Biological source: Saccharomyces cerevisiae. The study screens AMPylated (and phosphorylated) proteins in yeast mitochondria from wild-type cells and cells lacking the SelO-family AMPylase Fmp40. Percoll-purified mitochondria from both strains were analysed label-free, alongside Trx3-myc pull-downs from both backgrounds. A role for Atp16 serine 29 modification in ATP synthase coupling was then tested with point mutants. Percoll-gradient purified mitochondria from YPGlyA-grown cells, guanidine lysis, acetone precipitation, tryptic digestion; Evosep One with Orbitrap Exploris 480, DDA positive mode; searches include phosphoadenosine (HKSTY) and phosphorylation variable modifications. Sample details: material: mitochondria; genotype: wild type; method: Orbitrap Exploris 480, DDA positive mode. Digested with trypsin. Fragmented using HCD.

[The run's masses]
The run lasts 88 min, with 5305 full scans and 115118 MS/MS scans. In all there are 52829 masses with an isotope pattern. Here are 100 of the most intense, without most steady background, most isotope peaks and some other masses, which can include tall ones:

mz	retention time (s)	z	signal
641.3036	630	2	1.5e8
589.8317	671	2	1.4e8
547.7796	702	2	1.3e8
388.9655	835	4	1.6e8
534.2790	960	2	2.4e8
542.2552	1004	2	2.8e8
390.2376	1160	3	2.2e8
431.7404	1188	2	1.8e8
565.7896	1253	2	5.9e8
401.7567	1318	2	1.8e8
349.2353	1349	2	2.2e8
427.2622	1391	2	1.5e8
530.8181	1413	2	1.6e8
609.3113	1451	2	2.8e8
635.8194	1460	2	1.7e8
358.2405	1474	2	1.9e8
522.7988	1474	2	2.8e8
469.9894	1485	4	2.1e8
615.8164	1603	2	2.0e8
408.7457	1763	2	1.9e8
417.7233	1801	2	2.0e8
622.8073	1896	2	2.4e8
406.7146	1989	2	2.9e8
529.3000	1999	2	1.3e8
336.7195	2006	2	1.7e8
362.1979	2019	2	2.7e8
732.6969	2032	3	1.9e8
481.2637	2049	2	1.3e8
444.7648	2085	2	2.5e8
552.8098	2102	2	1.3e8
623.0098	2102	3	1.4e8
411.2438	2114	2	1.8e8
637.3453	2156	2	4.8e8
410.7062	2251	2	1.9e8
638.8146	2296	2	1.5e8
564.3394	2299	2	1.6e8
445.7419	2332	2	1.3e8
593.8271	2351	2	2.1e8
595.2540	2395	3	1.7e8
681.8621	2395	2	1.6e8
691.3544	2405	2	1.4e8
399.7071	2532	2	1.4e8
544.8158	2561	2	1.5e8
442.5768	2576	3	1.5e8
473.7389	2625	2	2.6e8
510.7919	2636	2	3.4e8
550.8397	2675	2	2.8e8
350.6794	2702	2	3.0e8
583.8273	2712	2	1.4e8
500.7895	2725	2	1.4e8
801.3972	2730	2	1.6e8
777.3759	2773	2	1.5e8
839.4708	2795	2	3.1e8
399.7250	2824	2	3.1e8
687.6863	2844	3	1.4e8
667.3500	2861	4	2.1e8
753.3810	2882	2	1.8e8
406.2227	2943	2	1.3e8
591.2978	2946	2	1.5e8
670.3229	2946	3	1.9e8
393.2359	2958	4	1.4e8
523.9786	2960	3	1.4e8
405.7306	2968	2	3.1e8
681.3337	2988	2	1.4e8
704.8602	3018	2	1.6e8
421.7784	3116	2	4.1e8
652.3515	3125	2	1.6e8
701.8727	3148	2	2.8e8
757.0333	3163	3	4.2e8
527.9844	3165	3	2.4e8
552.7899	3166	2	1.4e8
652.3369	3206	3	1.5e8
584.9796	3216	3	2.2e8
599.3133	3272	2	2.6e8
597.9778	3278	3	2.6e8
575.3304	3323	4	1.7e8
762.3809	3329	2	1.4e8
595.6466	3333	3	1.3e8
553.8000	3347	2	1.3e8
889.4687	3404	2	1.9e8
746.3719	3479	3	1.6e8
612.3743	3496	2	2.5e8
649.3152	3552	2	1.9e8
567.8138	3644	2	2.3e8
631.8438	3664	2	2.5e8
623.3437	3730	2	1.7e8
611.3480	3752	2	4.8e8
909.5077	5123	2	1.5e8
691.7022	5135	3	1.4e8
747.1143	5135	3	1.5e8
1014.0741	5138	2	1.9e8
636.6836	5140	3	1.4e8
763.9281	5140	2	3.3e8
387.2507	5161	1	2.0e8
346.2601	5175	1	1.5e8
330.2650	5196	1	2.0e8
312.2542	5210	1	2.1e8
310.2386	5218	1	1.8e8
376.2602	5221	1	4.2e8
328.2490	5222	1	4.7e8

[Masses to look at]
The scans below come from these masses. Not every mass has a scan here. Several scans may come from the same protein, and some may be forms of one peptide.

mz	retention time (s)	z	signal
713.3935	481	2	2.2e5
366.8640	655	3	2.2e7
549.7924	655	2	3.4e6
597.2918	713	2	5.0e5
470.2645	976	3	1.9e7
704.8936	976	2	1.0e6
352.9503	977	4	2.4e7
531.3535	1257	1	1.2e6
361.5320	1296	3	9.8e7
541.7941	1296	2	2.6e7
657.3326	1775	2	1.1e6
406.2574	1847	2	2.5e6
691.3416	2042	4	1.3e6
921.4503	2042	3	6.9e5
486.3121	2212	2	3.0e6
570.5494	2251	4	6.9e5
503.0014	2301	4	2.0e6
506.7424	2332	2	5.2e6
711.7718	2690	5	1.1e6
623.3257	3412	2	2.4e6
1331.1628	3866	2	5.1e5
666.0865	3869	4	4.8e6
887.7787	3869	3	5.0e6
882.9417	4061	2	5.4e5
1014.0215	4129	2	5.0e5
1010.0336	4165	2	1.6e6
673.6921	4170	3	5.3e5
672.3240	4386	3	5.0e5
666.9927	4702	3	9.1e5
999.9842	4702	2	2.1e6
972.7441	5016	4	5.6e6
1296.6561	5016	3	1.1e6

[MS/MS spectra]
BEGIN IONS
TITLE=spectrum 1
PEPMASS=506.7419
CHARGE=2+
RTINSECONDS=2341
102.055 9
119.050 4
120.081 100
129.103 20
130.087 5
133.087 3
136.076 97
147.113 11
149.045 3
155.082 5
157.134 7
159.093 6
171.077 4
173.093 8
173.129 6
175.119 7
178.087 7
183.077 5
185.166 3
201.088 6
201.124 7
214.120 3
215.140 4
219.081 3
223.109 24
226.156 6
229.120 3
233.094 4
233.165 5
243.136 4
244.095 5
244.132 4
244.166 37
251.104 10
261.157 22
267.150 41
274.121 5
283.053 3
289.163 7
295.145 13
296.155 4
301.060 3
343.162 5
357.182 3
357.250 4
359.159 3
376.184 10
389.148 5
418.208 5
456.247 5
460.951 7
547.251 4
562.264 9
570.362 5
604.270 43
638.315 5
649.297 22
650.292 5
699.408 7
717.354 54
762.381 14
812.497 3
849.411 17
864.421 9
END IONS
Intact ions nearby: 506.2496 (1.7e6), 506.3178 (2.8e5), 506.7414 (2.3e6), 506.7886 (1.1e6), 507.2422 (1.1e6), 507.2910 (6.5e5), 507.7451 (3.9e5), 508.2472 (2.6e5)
First choice: YSLSWDNK (99%)
From: Mitochondrial escape protein 2 (YME2, P32843)
Peaks accounted for: y1+ 147.113, y2+ 261.157, y3+ 376.184, y4+ 562.264, y5+ 649.297, y6+ 762.381, y7+ 849.411, b2+ 251.104, y1-H2O+ 129.103, y1-NH3+ 130.087, y2-NH3+ 244.132, y3-NH3+ 359.159, b2-H2O+ 233.094, a2+ 223.109, internal SWD 389.148, imm Y 136.076, imm W 159.093

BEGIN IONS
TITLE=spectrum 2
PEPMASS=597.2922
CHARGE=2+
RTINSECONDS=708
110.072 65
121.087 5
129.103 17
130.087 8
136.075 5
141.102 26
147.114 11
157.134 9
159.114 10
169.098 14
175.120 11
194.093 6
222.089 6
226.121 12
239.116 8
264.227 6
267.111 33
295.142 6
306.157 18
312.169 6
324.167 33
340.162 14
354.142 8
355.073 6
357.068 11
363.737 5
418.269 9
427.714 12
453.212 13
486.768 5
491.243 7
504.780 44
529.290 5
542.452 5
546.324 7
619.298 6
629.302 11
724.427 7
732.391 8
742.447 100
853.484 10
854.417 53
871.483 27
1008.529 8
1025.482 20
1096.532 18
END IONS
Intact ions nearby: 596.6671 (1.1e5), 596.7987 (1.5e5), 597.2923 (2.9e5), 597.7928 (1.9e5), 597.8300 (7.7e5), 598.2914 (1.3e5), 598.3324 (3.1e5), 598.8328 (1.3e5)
First choice: PAGNPQYYQR (99%)
From: Cytochrome B pre-mRNA-processing protein 6 (CBP6, P07253)
Peaks accounted for: y1+ 175.120, y4+ 629.302, y6+ 854.417, y6++ 427.714, y8+ 1025.482, y9+ 1096.532, b2+ 169.098, b3+ 226.121, b4+ 340.162, a2+ 141.102, a4+ 312.169, imm Y 136.075

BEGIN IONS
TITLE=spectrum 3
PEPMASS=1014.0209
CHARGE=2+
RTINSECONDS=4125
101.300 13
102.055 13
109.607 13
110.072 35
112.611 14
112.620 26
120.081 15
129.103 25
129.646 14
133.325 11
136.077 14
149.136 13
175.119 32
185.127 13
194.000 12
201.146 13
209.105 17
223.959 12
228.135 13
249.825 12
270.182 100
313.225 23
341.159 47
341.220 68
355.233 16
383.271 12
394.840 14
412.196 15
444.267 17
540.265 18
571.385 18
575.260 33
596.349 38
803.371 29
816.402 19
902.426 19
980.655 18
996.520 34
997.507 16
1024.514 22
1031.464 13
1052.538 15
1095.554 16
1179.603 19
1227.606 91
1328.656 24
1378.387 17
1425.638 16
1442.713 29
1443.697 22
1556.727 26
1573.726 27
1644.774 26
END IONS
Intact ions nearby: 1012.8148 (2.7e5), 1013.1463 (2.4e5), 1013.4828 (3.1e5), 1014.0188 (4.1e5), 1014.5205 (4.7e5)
First choice: LGVIAMNTPVEVDIYAHAN (99%)
From: Acetyl-CoA hydrolase (ACH1, P32316)
Peaks accounted for: y3+ 341.159, y4+ 412.196, y5+ 575.260, y7+ 803.371, y11+ 1227.606, y12+ 1328.656, y13+ 1442.713, y14+ 1573.726, y15+ 1644.774, b3+ 270.182, b4+ 383.271, y14-NH3+ 1556.727, internal IA 185.127, internal AH 209.105, internal GVIA 341.220, internal PVEVD 540.265, imm E 102.055, imm H 110.072, imm Y 136.077

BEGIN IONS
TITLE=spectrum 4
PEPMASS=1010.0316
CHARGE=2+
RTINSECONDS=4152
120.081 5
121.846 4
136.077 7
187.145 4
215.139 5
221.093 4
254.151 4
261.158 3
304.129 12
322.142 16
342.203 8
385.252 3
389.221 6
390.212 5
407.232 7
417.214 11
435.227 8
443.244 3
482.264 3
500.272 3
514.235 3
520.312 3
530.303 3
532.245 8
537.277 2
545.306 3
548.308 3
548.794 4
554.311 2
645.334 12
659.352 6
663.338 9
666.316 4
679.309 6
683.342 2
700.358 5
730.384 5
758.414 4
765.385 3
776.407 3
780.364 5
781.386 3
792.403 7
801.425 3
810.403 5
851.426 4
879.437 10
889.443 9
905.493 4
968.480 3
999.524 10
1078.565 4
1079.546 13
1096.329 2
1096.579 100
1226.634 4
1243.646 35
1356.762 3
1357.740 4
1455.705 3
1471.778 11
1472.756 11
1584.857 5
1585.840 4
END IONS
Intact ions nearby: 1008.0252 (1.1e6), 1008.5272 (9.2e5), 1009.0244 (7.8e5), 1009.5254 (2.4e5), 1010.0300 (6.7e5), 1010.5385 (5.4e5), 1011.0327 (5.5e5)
First choice: YGTIIDIFPPTAANNNVAK (99%)
From: Mitochondrial escape protein 2 (YME2, P32843)
Peaks accounted for: y5+ 545.306, y6+ 659.352, y7+ 730.384, y8+ 801.425, y10+ 999.524, y10++ 500.272, y11+ 1096.579, y11++ 548.794, y12+ 1243.646, y14+ 1471.778, y15+ 1584.857, b2+ 221.093, b3+ 322.142, b4+ 435.227, b5+ 548.308, b6+ 663.338, y11-H2O+ 1078.565, y11-NH3+ 1079.546, y12-NH3+ 1226.634, b3-H2O+ 304.129, b4-H2O+ 417.214, b5-H2O+ 530.303, b6-H2O+ 645.334, b7-H2O+ 758.414, b8-H2O+ 905.493, a4+ 407.232, a5+ 520.312, internal TI-CO 187.145, internal TI 215.139, internal IID 342.203, imm F 120.081, imm Y 136.077

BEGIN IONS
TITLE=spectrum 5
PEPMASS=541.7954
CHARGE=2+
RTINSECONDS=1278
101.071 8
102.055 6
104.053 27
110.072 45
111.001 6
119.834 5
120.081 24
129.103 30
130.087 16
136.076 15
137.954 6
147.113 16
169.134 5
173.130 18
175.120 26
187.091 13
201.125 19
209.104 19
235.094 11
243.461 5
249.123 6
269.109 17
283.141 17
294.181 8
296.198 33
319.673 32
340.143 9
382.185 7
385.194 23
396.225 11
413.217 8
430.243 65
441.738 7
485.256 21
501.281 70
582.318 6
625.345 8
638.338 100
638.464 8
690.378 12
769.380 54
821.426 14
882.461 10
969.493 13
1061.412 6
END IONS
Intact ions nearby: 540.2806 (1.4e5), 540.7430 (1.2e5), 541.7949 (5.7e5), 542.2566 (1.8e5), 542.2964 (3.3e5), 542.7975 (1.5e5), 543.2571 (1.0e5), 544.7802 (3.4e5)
First choice: LSIMHAPSAR (99%)
From: Acetyl-CoA hydrolase (ACH1, P32316)
Peaks accounted for: y1+ 175.120, y4+ 430.243, y5+ 501.281, y6+ 638.338, y6++ 319.673, y7+ 769.380, y7++ 385.194, y8+ 882.461, y8++ 441.738, y9+ 969.493, y9++ 485.256, b2+ 201.125, b5+ 582.318, y4-NH3+ 413.217, b3-H2O+ 296.198, a2+ 173.130, internal HA 209.104, internal MH 269.109, internal MHA 340.143, imm M 104.053, imm H 110.072

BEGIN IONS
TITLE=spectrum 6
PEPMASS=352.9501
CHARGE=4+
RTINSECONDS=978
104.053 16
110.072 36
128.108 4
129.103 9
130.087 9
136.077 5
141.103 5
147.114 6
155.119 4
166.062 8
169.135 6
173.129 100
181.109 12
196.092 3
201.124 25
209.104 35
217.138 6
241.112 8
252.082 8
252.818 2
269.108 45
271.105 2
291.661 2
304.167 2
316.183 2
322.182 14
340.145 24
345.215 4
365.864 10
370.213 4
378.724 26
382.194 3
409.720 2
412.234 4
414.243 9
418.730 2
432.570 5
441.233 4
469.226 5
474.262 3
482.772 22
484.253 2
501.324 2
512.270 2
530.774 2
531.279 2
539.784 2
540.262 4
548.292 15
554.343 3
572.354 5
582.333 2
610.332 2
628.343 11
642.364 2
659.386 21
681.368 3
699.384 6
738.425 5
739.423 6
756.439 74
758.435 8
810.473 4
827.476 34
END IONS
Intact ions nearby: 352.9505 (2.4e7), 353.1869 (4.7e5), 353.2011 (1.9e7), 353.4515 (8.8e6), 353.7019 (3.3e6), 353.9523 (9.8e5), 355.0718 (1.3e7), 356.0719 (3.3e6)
Against scan 5, this peptide measures about 326.20 Da heavier. Recurring here: that scan's b2+. Moved by the same mass, divided by the ion's charge: that scan's y4+ to 756.439 (y7+ here), y5+ to 827.476 (y8+ here), y6++ to 482.772 (y9++ here), y7++ to 548.292 (y10++ here).
First choice: LSIMHAPSARPTK (99%)
From: Acetyl-CoA hydrolase (ACH1, P32316)
Peaks accounted for: y1+ 147.114, y3+ 345.215, y5+ 572.354, y6+ 659.386, y7+ 756.439, y7++ 378.724, y7+++ 252.818, y8+ 827.476, y8++ 414.243, y9++ 482.772, y9+++ 322.182, y10++ 548.292, y10+++ 365.864, y12+++ 432.570, b2+ 201.124, b5++ 291.661, y1-H2O+ 129.103, y1-NH3+ 130.087, y5-H2O+ 554.343, y6-NH3+ 642.364, y7-H2O+ 738.425, y7-NH3++ 370.213, y9-NH3++ 474.262, y10-NH3++ 539.784, a2+ 173.129, internal HA-CO 181.109, internal HA 209.104, internal MH-CO 241.112, internal MH 269.108, internal MHA 340.145, internal IMH 382.194, internal PSAR 412.234, internal SIMH 469.226, internal PSARPT 610.332, imm M 104.053, imm H 110.072

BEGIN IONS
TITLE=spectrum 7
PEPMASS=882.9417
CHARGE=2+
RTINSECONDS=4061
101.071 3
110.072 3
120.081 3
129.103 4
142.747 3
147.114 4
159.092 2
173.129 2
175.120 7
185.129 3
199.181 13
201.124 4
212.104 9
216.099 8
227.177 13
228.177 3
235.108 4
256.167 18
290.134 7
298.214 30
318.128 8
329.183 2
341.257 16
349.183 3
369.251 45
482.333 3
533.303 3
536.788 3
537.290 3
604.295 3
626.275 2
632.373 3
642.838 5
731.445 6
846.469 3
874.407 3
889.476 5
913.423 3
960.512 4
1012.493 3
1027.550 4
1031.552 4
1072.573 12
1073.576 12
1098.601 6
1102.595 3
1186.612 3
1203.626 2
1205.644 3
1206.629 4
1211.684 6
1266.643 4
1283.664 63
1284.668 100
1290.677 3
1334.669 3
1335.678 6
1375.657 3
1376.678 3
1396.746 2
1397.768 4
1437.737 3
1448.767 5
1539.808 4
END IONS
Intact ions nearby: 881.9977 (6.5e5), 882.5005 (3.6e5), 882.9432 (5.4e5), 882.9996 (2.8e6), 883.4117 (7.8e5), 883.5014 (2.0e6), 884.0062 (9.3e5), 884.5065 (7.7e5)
First choice: MWLEENNNTFVVIR (90%)
From: Mitochondrial escape protein 2 (YME2, P32843)
Peaks accounted for: y1+ 175.120, y10+ 1205.644, y11+ 1334.669, b2+ 318.128, a2+ 290.134, imm F 120.081, imm W 159.092

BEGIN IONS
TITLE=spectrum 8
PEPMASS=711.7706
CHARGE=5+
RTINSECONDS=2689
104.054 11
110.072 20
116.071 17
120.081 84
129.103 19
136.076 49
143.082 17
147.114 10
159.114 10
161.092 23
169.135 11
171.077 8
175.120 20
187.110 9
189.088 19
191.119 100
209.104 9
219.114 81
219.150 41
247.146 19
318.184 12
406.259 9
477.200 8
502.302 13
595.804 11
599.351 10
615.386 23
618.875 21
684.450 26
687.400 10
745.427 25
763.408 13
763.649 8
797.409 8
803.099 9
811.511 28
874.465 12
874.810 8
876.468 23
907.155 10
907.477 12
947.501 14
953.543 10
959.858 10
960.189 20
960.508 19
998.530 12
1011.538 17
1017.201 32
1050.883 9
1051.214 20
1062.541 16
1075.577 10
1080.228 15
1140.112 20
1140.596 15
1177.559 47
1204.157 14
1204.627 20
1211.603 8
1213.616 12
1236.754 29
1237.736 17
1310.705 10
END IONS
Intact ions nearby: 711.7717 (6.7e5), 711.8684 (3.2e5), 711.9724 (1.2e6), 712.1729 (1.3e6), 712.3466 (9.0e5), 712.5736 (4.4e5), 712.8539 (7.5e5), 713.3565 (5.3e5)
First choice: AFVSTGDGTVNVKEEDYLQQHPEAKPVIVIDR (99%)
From: Mitochondrial escape protein 2 (YME2, P32843)
Peaks accounted for: y1+ 175.120, y4+ 502.302, y5+ 615.386, y7+ 811.511, y7++ 406.259, y11+ 1236.754, y11++ 618.875, y12++ 687.400, y16++ 953.543, y18++ 1075.577, y20++ 1204.157, y20+++ 803.099, y22++ 1310.705, y23+++ 907.155, y25+++ 959.858, y27+++ 1017.201, y28+++ 1050.883, b2+ 219.114, b3+ 318.184, a2+ 191.119, internal VS-CO 159.114, internal ST-CO 161.092, internal ST-H2O 171.077, internal VS 187.110, internal ST 189.088, imm H 110.072, imm F 120.081, imm Y 136.076, y25+++ isotope 960.189, y28+++ isotope 1051.214
Probably co-isolated: VFDDAMSNLGVQK (2+), giving y1+ 147.114, b2+ 247.146, b4+ 477.200, y7+ 745.427, y8+ 876.468, y9+ 947.501, y10+ 1062.541, y11+ 1177.559

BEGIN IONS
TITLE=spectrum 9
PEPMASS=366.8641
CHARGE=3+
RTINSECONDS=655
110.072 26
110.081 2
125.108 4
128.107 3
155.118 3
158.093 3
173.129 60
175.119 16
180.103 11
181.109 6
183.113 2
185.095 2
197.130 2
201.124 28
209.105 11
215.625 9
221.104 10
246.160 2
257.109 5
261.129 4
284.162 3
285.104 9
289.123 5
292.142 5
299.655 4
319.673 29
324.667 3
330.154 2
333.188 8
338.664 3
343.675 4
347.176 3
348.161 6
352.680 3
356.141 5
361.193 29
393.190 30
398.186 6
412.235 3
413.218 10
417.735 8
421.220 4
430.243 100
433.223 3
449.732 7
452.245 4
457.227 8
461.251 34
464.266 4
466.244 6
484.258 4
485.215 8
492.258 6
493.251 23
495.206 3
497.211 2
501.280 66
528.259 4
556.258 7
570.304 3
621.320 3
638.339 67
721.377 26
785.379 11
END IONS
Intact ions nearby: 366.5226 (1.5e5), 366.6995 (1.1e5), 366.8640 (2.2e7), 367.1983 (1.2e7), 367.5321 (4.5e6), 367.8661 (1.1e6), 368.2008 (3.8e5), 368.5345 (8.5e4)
Compared with scan 5, the neutral mass is about 15.99 Da heavier. Recurring here: scan 5's b2+, y1+, y4+, y5+, y6+ and y6++. Moved by the same mass, divided by the ion's charge: scan 5's y7+ to 785.379, y7++ to 393.190, y8++ to 449.732, y9++ to 493.251.
First choice: LSIM(ox)HAPSAR (99%)
From: Acetyl-CoA hydrolase (ACH1, P32316)
Peaks accounted for: y1+ 175.119, y2+ 246.160, y3+ 333.188, y4+ 430.243, y4++ 215.625, y5+ 501.280, y6+ 638.339, y6++ 319.673, y7+ 785.379, y7++ 393.190, y8++ 449.732, y9++ 493.251, b2+ 201.124, b5++ 299.655, y1-NH3+ 158.093, y4-H2O+ 412.235, y4-NH3+ 413.218, y5-NH3+ 484.258, y7-CH4SO+ 721.377, y7-CH4SO++ 361.193, y8-CH4SO++ 417.735, y9-CH4SO++ 461.251, b2-H2O+ 183.113, a2+ 173.129, internal HA-CO 181.109, internal PS 185.095, internal HA 209.105, internal M(ox)H-CO 257.109, internal IM(ox) 261.129, internal M(ox)H 285.104, internal SIM(ox) 348.161, internal M(ox)HA 356.141, internal IM(ox)H 398.186, imm H 110.072

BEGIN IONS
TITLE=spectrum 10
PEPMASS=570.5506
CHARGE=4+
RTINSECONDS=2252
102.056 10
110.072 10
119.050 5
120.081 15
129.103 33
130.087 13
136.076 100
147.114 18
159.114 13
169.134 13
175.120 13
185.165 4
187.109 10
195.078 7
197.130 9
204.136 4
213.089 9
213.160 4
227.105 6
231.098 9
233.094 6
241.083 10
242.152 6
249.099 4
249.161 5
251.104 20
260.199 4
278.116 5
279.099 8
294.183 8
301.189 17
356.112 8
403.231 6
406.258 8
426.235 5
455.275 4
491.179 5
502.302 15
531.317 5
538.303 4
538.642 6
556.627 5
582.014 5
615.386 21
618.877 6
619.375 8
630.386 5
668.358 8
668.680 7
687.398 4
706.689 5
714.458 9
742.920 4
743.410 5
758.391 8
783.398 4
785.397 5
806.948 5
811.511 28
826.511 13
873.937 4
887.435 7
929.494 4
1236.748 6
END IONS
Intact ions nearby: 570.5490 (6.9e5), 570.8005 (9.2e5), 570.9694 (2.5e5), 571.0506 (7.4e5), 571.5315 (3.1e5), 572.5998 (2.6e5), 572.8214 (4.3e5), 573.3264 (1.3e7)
Compared with scan 8, the neutral mass is about 1275.64 Da lighter. Recurring here: that scan's y1+, y4+, y5+, y7+, y7++, y11+, y11++ and y12++.
First choice: EEDYLQQHPEAKPVIVIDR (90%)
From: Mitochondrial escape protein 2 (YME2, P32843)
Peaks accounted for: y1+ 175.120, y3+ 403.231, y4+ 502.302, y5+ 615.386, y6+ 714.458, y7+ 811.511, y7++ 406.258, y11+ 1236.748, y11++ 618.877, y12++ 687.398, y13-NH3++ 742.920, y14-NH3++ 806.948, b2-H2O+ 241.083, b3-H2O+ 356.112, a1+ 102.056, a2+ 231.098, internal PV-CO 169.134, internal VI-CO 185.165, internal PV 197.130, internal VI 213.160, internal PE 227.105, internal LQ 242.152, internal DY-CO 251.104, internal DY 279.099, internal PEAK 426.235, imm H 110.072, imm Y 136.076, y11++ isotope 619.375

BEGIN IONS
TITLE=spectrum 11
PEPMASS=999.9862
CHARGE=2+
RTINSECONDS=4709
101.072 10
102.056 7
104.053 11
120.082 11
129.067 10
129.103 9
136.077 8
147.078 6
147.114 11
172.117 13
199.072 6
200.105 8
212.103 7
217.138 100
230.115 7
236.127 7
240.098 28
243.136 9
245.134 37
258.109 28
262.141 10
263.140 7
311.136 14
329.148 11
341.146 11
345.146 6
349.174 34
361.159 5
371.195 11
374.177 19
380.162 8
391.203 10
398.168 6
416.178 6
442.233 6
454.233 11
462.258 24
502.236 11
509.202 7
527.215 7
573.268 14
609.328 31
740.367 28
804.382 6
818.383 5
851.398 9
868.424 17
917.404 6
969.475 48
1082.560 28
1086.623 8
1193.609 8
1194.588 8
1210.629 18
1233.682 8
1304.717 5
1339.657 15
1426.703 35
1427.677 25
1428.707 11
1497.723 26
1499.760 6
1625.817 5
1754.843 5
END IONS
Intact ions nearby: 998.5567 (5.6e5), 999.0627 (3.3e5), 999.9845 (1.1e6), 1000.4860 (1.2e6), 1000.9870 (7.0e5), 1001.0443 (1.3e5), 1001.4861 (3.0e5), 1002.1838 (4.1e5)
First choice: MIEQASEQITQMFLSDK (99%)
From: Mitochondrial escape protein 2 (YME2, P32843)
Peaks accounted for: y1+ 147.114, y2+ 262.141, y3+ 349.174, y4+ 462.258, y5+ 609.328, y6+ 740.367, y7+ 868.424, y8+ 969.475, y9+ 1082.560, y10+ 1210.629, y11+ 1339.657, y12+ 1426.703, y13+ 1497.723, y14+ 1625.817, y15+ 1754.843, b2+ 245.134, b3+ 374.177, b4+ 502.236, b5+ 573.268, b8+ 917.404, y1-H2O+ 129.103, y7-NH3+ 851.398, y10-NH3+ 1193.609, y14-H2O++ 804.382, a2+ 217.138, internal QA 200.105, internal TQ-H2O 212.103, internal TQ 230.115, internal EQ-H2O 240.098, internal IE 243.136, internal EQ 258.109, internal EQA-H2O 311.136, internal EQA 329.148, internal TQM 361.159, internal IEQ 371.195, internal EQAS 416.178, internal IEQA 442.233, imm Q 101.072, imm E 102.056, imm M 104.053, imm F 120.082

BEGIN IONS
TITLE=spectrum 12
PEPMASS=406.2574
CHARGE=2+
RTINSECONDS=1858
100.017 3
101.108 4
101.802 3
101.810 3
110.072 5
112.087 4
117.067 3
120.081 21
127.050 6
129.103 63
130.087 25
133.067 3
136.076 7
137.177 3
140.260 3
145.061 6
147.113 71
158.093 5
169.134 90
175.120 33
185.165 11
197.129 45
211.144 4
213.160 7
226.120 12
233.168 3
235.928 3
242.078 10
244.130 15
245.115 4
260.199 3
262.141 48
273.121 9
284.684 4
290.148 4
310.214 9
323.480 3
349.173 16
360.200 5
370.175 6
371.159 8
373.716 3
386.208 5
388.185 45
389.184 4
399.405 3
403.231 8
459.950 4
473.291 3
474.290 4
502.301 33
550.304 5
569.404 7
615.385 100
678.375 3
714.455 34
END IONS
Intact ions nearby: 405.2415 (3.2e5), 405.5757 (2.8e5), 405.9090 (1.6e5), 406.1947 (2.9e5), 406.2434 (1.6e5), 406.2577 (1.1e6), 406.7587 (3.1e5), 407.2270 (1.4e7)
Against scan 10, this peptide measures about 1467.67 Da lighter. Shared peaks include that scan's y1+, y3+, y4+, y5+ and y6+.
First choice: PVIVIDR (99%)
From: Mitochondrial escape protein 2 (YME2, P32843)
Peaks accounted for: y1+ 175.120, y2+ 290.148, y3+ 403.231, y4+ 502.301, y5+ 615.385, y6+ 714.455, b2+ 197.129, b3+ 310.214, y1-NH3+ 158.093, y2-NH3+ 273.121, y3-NH3+ 386.208, a2+ 169.134, internal VI-CO 185.165, internal VI 213.160, imm R-NH3 112.087

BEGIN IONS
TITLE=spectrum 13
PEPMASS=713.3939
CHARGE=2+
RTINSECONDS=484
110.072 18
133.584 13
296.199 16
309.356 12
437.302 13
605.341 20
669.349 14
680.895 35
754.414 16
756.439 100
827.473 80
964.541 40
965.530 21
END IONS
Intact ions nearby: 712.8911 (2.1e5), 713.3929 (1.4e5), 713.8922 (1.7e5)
First choice: LSIM(ox)HAPSARPTK via the M+1 peak (85%) / none of these (15%)
From: Acetyl-CoA hydrolase (ACH1, P32316)
Peaks accounted for: y7+ 756.439, y8+ 827.473, y9+ 964.541, b6+ 669.349, b3-H2O+ 296.199, b6-CH4SO+ 605.341, imm H 110.072

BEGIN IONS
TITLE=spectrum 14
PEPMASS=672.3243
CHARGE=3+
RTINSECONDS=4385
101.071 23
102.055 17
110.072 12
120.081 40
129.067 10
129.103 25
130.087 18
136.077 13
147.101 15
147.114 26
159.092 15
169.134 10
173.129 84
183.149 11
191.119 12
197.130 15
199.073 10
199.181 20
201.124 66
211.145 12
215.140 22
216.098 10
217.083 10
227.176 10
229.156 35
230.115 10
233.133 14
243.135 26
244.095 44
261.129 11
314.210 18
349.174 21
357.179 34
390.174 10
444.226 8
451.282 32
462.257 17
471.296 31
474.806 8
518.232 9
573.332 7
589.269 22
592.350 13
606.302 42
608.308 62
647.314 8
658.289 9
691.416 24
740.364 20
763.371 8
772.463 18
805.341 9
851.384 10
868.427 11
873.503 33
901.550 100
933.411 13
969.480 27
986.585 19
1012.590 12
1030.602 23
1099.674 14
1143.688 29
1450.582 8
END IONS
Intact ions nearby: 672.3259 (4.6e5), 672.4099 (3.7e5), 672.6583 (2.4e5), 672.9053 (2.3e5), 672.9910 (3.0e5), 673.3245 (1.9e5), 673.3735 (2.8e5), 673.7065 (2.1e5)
Compared with scan 11, this peptide measures about 15.99 Da heavier. Recurring here: that scan's y1+, y3+, y4+, y6+, y7+ and y8+. Shifted by that mass: scan 11's b2+ to 261.129, b3+ to 390.174, b4+ to 518.232, b5+ to 589.269, b8+ to 933.411.
First choice: M(ox)IEQASEQITQMFLSDK (99%)
From: Mitochondrial escape protein 2 (YME2, P32843)
Peaks accounted for: y1+ 147.114, y3+ 349.174, y4+ 462.257, y6+ 740.364, y7+ 868.427, y8+ 969.480, b2+ 261.129, b3+ 390.174, b4+ 518.232, b5+ 589.269, b7+ 805.341, b8+ 933.411, y1-H2O+ 129.103, y1-NH3+ 130.087, b2-CH4SO+ 197.130, b6-H2O+ 658.289, a2+ 233.133, imm Q 101.071, imm E 102.055, imm F 120.081

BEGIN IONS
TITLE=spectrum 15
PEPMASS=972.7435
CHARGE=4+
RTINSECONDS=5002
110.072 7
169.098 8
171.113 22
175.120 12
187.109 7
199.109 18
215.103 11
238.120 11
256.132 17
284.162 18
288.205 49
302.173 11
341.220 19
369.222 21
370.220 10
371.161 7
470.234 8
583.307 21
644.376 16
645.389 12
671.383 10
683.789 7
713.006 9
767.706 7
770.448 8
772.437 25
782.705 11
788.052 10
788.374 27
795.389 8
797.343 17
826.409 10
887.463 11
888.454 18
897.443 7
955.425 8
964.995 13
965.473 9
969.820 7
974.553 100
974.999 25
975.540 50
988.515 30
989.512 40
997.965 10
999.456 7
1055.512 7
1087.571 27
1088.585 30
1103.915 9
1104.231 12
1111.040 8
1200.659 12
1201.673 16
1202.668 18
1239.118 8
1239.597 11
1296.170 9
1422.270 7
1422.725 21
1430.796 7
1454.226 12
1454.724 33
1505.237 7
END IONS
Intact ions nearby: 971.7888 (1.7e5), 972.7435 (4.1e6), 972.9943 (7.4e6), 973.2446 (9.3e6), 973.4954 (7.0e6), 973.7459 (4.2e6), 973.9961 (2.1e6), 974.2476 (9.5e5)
First choice: VDPTGISTIVPM(ox)ASHVDQTEHDLDILVTDQGLADLR (90%)
From: Acetyl-CoA hydrolase (ACH1, P32316)
Peaks accounted for: y1+ 175.120, y2+ 288.205, y6+ 644.376, y7+ 772.437, y8+ 887.463, y9+ 988.515, y10+ 1087.571, y11+ 1200.659, b2+ 215.103, b5+ 470.234, b6+ 583.307, a2+ 187.109, a3+ 284.162, internal PTG-H2O 238.120, internal PTG 256.132, internal IST 302.173, internal DPTG 371.161, imm H 110.072, y11+ isotope 1201.673, y11+ 2nd isotope 1202.668

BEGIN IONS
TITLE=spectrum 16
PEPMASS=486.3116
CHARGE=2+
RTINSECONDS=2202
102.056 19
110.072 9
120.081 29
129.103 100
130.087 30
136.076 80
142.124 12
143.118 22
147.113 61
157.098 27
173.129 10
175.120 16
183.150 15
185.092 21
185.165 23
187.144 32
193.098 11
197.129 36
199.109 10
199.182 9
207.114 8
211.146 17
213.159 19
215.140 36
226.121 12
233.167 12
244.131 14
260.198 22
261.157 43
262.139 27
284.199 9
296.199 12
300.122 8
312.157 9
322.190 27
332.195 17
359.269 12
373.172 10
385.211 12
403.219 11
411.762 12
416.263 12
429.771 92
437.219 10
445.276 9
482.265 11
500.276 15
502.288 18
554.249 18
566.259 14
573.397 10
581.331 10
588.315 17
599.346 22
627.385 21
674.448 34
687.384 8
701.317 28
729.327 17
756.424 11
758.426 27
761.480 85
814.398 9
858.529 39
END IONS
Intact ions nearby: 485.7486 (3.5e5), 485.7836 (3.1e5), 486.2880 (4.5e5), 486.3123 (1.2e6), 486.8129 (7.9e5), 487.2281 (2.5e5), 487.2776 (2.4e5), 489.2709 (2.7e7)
First choice: LPSTTIVIK (99%)
From: Mitochondrial escape protein 2 (YME2, P32843)
Peaks accounted for: y1+ 147.113, y2+ 260.198, y3+ 359.269, y5+ 573.397, y6+ 674.448, y7+ 761.480, y8+ 858.529, y8++ 429.771, b2+ 211.146, b5+ 500.276, y1-H2O+ 129.103, y1-NH3+ 130.087, b5-H2O+ 482.265, a2+ 183.150, internal STTI 403.219, internal PSTTIV 599.346

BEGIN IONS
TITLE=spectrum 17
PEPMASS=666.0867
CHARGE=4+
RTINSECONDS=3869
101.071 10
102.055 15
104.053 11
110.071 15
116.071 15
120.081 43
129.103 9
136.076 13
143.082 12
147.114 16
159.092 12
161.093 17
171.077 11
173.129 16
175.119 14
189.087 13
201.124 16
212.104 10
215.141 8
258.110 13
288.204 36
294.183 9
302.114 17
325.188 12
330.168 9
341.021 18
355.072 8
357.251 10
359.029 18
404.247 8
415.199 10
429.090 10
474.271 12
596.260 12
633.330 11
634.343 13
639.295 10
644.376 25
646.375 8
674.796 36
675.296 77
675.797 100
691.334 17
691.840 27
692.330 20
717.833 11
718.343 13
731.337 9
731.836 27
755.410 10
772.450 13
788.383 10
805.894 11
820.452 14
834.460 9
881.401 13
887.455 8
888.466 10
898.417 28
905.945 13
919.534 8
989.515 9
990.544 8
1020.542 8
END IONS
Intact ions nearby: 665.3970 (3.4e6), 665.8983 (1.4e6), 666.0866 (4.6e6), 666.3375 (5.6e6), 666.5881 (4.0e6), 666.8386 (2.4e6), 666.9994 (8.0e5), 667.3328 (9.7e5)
Against scan 15, the neutral mass is about 1226.63 Da lighter. Shared peaks include scan 15's y1+, y2+, y6+ and y8+.
First choice: ASHVDQTEHDLDILVTDQGLADLR (90%)
From: Acetyl-CoA hydrolase (ACH1, P32316)
Peaks accounted for: y1+ 175.119, y2+ 288.204, y4+ 474.271, y5++ 294.183, y6+ 644.376, y8+ 887.455, b12++ 674.796, b13++ 731.337, b19+++ 692.330, y7-NH3+ 755.410, y16-H2O++ 888.466, imm Q 101.071, imm E 102.055, imm H 110.071

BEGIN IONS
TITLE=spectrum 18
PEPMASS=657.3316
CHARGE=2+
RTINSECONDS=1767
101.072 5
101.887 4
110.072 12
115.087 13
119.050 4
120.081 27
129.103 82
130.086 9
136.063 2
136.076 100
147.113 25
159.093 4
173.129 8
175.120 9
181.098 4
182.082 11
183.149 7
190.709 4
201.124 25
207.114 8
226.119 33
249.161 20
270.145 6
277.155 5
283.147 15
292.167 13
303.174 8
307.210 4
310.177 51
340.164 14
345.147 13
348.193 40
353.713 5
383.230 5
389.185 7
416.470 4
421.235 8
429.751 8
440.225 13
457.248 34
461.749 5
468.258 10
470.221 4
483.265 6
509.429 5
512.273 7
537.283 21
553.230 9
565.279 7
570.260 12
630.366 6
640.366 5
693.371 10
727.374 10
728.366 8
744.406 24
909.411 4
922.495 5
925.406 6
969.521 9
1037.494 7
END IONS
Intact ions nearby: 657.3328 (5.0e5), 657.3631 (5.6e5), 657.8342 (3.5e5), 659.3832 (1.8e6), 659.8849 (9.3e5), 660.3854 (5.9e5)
First choice: LYKPAGNPQYY (99%)
From: Cytochrome B pre-mRNA-processing protein 6 (CBP6, P07253)
Peaks accounted for: y1+ 182.082, y2+ 345.147, y4+ 570.260, y8+ 909.411, b2+ 277.155, b6+ 630.366, b7+ 744.406, b8++ 421.235, b9+ 969.521, y4-NH3+ 553.230, b7-NH3+ 727.374, a2+ 249.161, internal PAG 226.119, internal NPQ 340.164, internal PQY 389.185, internal PAGNPQ 565.279, imm Q 101.072, imm Y 136.076

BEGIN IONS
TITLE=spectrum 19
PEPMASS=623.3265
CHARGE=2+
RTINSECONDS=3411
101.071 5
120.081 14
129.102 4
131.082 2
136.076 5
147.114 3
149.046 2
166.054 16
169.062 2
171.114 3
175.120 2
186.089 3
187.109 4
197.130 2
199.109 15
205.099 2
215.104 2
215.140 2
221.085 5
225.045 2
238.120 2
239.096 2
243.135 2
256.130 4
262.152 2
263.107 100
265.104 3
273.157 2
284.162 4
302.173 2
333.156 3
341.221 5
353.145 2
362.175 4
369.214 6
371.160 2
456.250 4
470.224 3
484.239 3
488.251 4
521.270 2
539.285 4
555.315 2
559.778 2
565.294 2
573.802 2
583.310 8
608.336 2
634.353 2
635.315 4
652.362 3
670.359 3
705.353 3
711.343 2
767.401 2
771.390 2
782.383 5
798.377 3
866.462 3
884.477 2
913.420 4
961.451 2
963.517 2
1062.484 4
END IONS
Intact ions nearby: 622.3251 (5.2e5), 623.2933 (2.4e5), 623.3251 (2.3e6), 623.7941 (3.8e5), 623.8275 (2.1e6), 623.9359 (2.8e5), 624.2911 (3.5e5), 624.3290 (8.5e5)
Compared with scan 15, the neutral mass is about 2642.31 Da lighter. Shared peaks include that scan's b2+, b5+ and b6+.
First choice: VDPTGISTIVPM(ox) (99%)
From: Acetyl-CoA hydrolase (ACH1, P32316)
Peaks accounted for: y1+ 166.054, y2+ 263.107, y3+ 362.175, b2+ 215.104, b5+ 470.224, b6+ 583.310, b8+ 771.390, b9+ 884.477, y2-CH4SO+ 199.109, b6-H2O+ 565.294, b9-H2O+ 866.462, a2+ 187.109, a3+ 284.162, a6+ 555.315, internal GI 171.114, internal VP 197.130, internal TI 215.140, internal PTG-H2O 238.120, internal PTG 256.130, internal IST 302.173, internal PTGI 369.214, internal DPTG 371.160, internal PTGIS 456.250

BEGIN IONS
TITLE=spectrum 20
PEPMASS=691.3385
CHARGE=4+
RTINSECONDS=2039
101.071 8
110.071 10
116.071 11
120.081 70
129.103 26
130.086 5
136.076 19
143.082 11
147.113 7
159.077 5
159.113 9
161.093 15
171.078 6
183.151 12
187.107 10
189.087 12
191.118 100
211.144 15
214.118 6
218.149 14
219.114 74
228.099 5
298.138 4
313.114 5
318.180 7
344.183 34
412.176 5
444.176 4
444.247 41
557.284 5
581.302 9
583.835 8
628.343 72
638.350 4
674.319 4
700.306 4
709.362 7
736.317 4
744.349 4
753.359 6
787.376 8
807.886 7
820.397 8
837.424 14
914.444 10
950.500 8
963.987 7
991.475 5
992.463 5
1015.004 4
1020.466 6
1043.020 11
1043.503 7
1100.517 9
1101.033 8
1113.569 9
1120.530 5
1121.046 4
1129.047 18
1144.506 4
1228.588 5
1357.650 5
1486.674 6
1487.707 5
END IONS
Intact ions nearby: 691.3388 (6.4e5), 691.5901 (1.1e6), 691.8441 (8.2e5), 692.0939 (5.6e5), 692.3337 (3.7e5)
Against scan 8, this peptide measures about 792.49 Da lighter. Shared peaks include scan 8's b2+ and b3+. Shifted by that mass, divided by the ion's charge: that scan's y16++ to 557.284 (y9++ here), y22++ to 914.444 (y15++ here).
First choice: AFVSTGDGTVNVKEEDYLQQHPEAK (99%)
From: Mitochondrial escape protein 2 (YME2, P32843)
Peaks accounted for: y1+ 147.113, y2+ 218.149, y4+ 444.247, y5+ 581.302, y6+ 709.362, y7+ 837.424, y8+ 950.500, y9+ 1113.569, y9++ 557.284, y10+ 1228.588, y11+ 1357.650, y12+ 1486.674, y13++ 807.886, y15++ 914.444, y16++ 963.987, y18++ 1043.020, y19++ 1100.517, y20++ 1129.047, b2+ 219.114, b3+ 318.180, y1-H2O+ 129.103, y1-NH3+ 130.086, y7-NH3+ 820.397, y20-NH3++ 1120.530, a2+ 191.118, internal TG 159.077, internal VS-CO 159.113, internal ST-CO 161.093, internal ST-H2O 171.078, internal VS 187.107, internal ST 189.087, internal VN 214.118, internal PEA 298.138, imm Q 101.071, imm H 110.071, imm F 120.081, imm Y 136.076

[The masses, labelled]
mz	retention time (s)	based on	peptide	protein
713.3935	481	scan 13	LSIM(ox)HAPSARPTK via the M+1 peak	ACH1
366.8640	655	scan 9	LSIM(ox)HAPSAR	ACH1
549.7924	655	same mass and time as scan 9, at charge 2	LSIM(ox)HAPSAR	ACH1
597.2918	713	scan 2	PAGNPQYYQR	CBP6
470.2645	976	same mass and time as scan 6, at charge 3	LSIMHAPSARPTK	ACH1
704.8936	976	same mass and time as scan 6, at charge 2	LSIMHAPSARPTK	ACH1
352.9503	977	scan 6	LSIMHAPSARPTK	ACH1
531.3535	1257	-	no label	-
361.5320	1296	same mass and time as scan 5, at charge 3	LSIMHAPSAR	ACH1
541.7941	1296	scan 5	LSIMHAPSAR	ACH1
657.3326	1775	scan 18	LYKPAGNPQYY	CBP6
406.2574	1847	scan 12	PVIVIDR	YME2
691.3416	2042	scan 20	AFVSTGDGTVNVKEEDYLQQHPEAK	YME2
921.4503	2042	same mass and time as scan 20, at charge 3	AFVSTGDGTVNVKEEDYLQQHPEAK	YME2
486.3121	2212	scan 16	LPSTTIVIK	YME2
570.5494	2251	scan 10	EEDYLQQHPEAKPVIVIDR	YME2
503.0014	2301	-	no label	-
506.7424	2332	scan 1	YSLSWDNK	YME2
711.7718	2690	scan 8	AFVSTGDGTVNVKEEDYLQQHPEAKPVIVIDR	YME2
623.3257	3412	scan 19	VDPTGISTIVPM(ox)	ACH1
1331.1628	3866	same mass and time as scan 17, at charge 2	ASHVDQTEHDLDILVTDQGLADLR	ACH1
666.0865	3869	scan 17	ASHVDQTEHDLDILVTDQGLADLR	ACH1
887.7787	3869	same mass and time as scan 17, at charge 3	ASHVDQTEHDLDILVTDQGLADLR	ACH1
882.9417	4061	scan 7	MWLEENNNTFVVIR	YME2
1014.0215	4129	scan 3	LGVIAMNTPVEVDIYAHAN	ACH1
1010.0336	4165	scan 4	YGTIIDIFPPTAANNNVAK	YME2
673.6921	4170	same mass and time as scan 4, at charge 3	YGTIIDIFPPTAANNNVAK	YME2
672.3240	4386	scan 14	M(ox)IEQASEQITQMFLSDK	YME2
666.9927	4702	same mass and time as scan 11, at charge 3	MIEQASEQITQMFLSDK	YME2
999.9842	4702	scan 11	MIEQASEQITQMFLSDK	YME2
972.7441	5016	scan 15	VDPTGISTIVPM(ox)ASHVDQTEHDLDILVTDQGLADLR	ACH1
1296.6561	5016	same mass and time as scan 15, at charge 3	VDPTGISTIVPM(ox)ASHVDQTEHDLDILVTDQGLADLR	ACH1

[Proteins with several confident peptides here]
- Scans 1, 4, 7, 8, 10, 11, 12, 14, 16 and 20: 9 peptides of Mitochondrial escape protein 2 (YME2, P32843). These scans cover residues 195-203, 221-239, 321-328, 373-386, 492-523 and 683-699 of its 850 residues.
- Scans 2 and 18: 2 peptides of Cytochrome B pre-mRNA-processing protein 6 (CBP6, P07253). These scans cover residues 126-138 of its 162 residues.
- Scans 3, 5, 6, 9, 13, 15, 17 and 19: 6 peptides of Acetyl-CoA hydrolase (ACH1, P32316). These scans cover residues 363-381 and 406-454 of its 526 residues.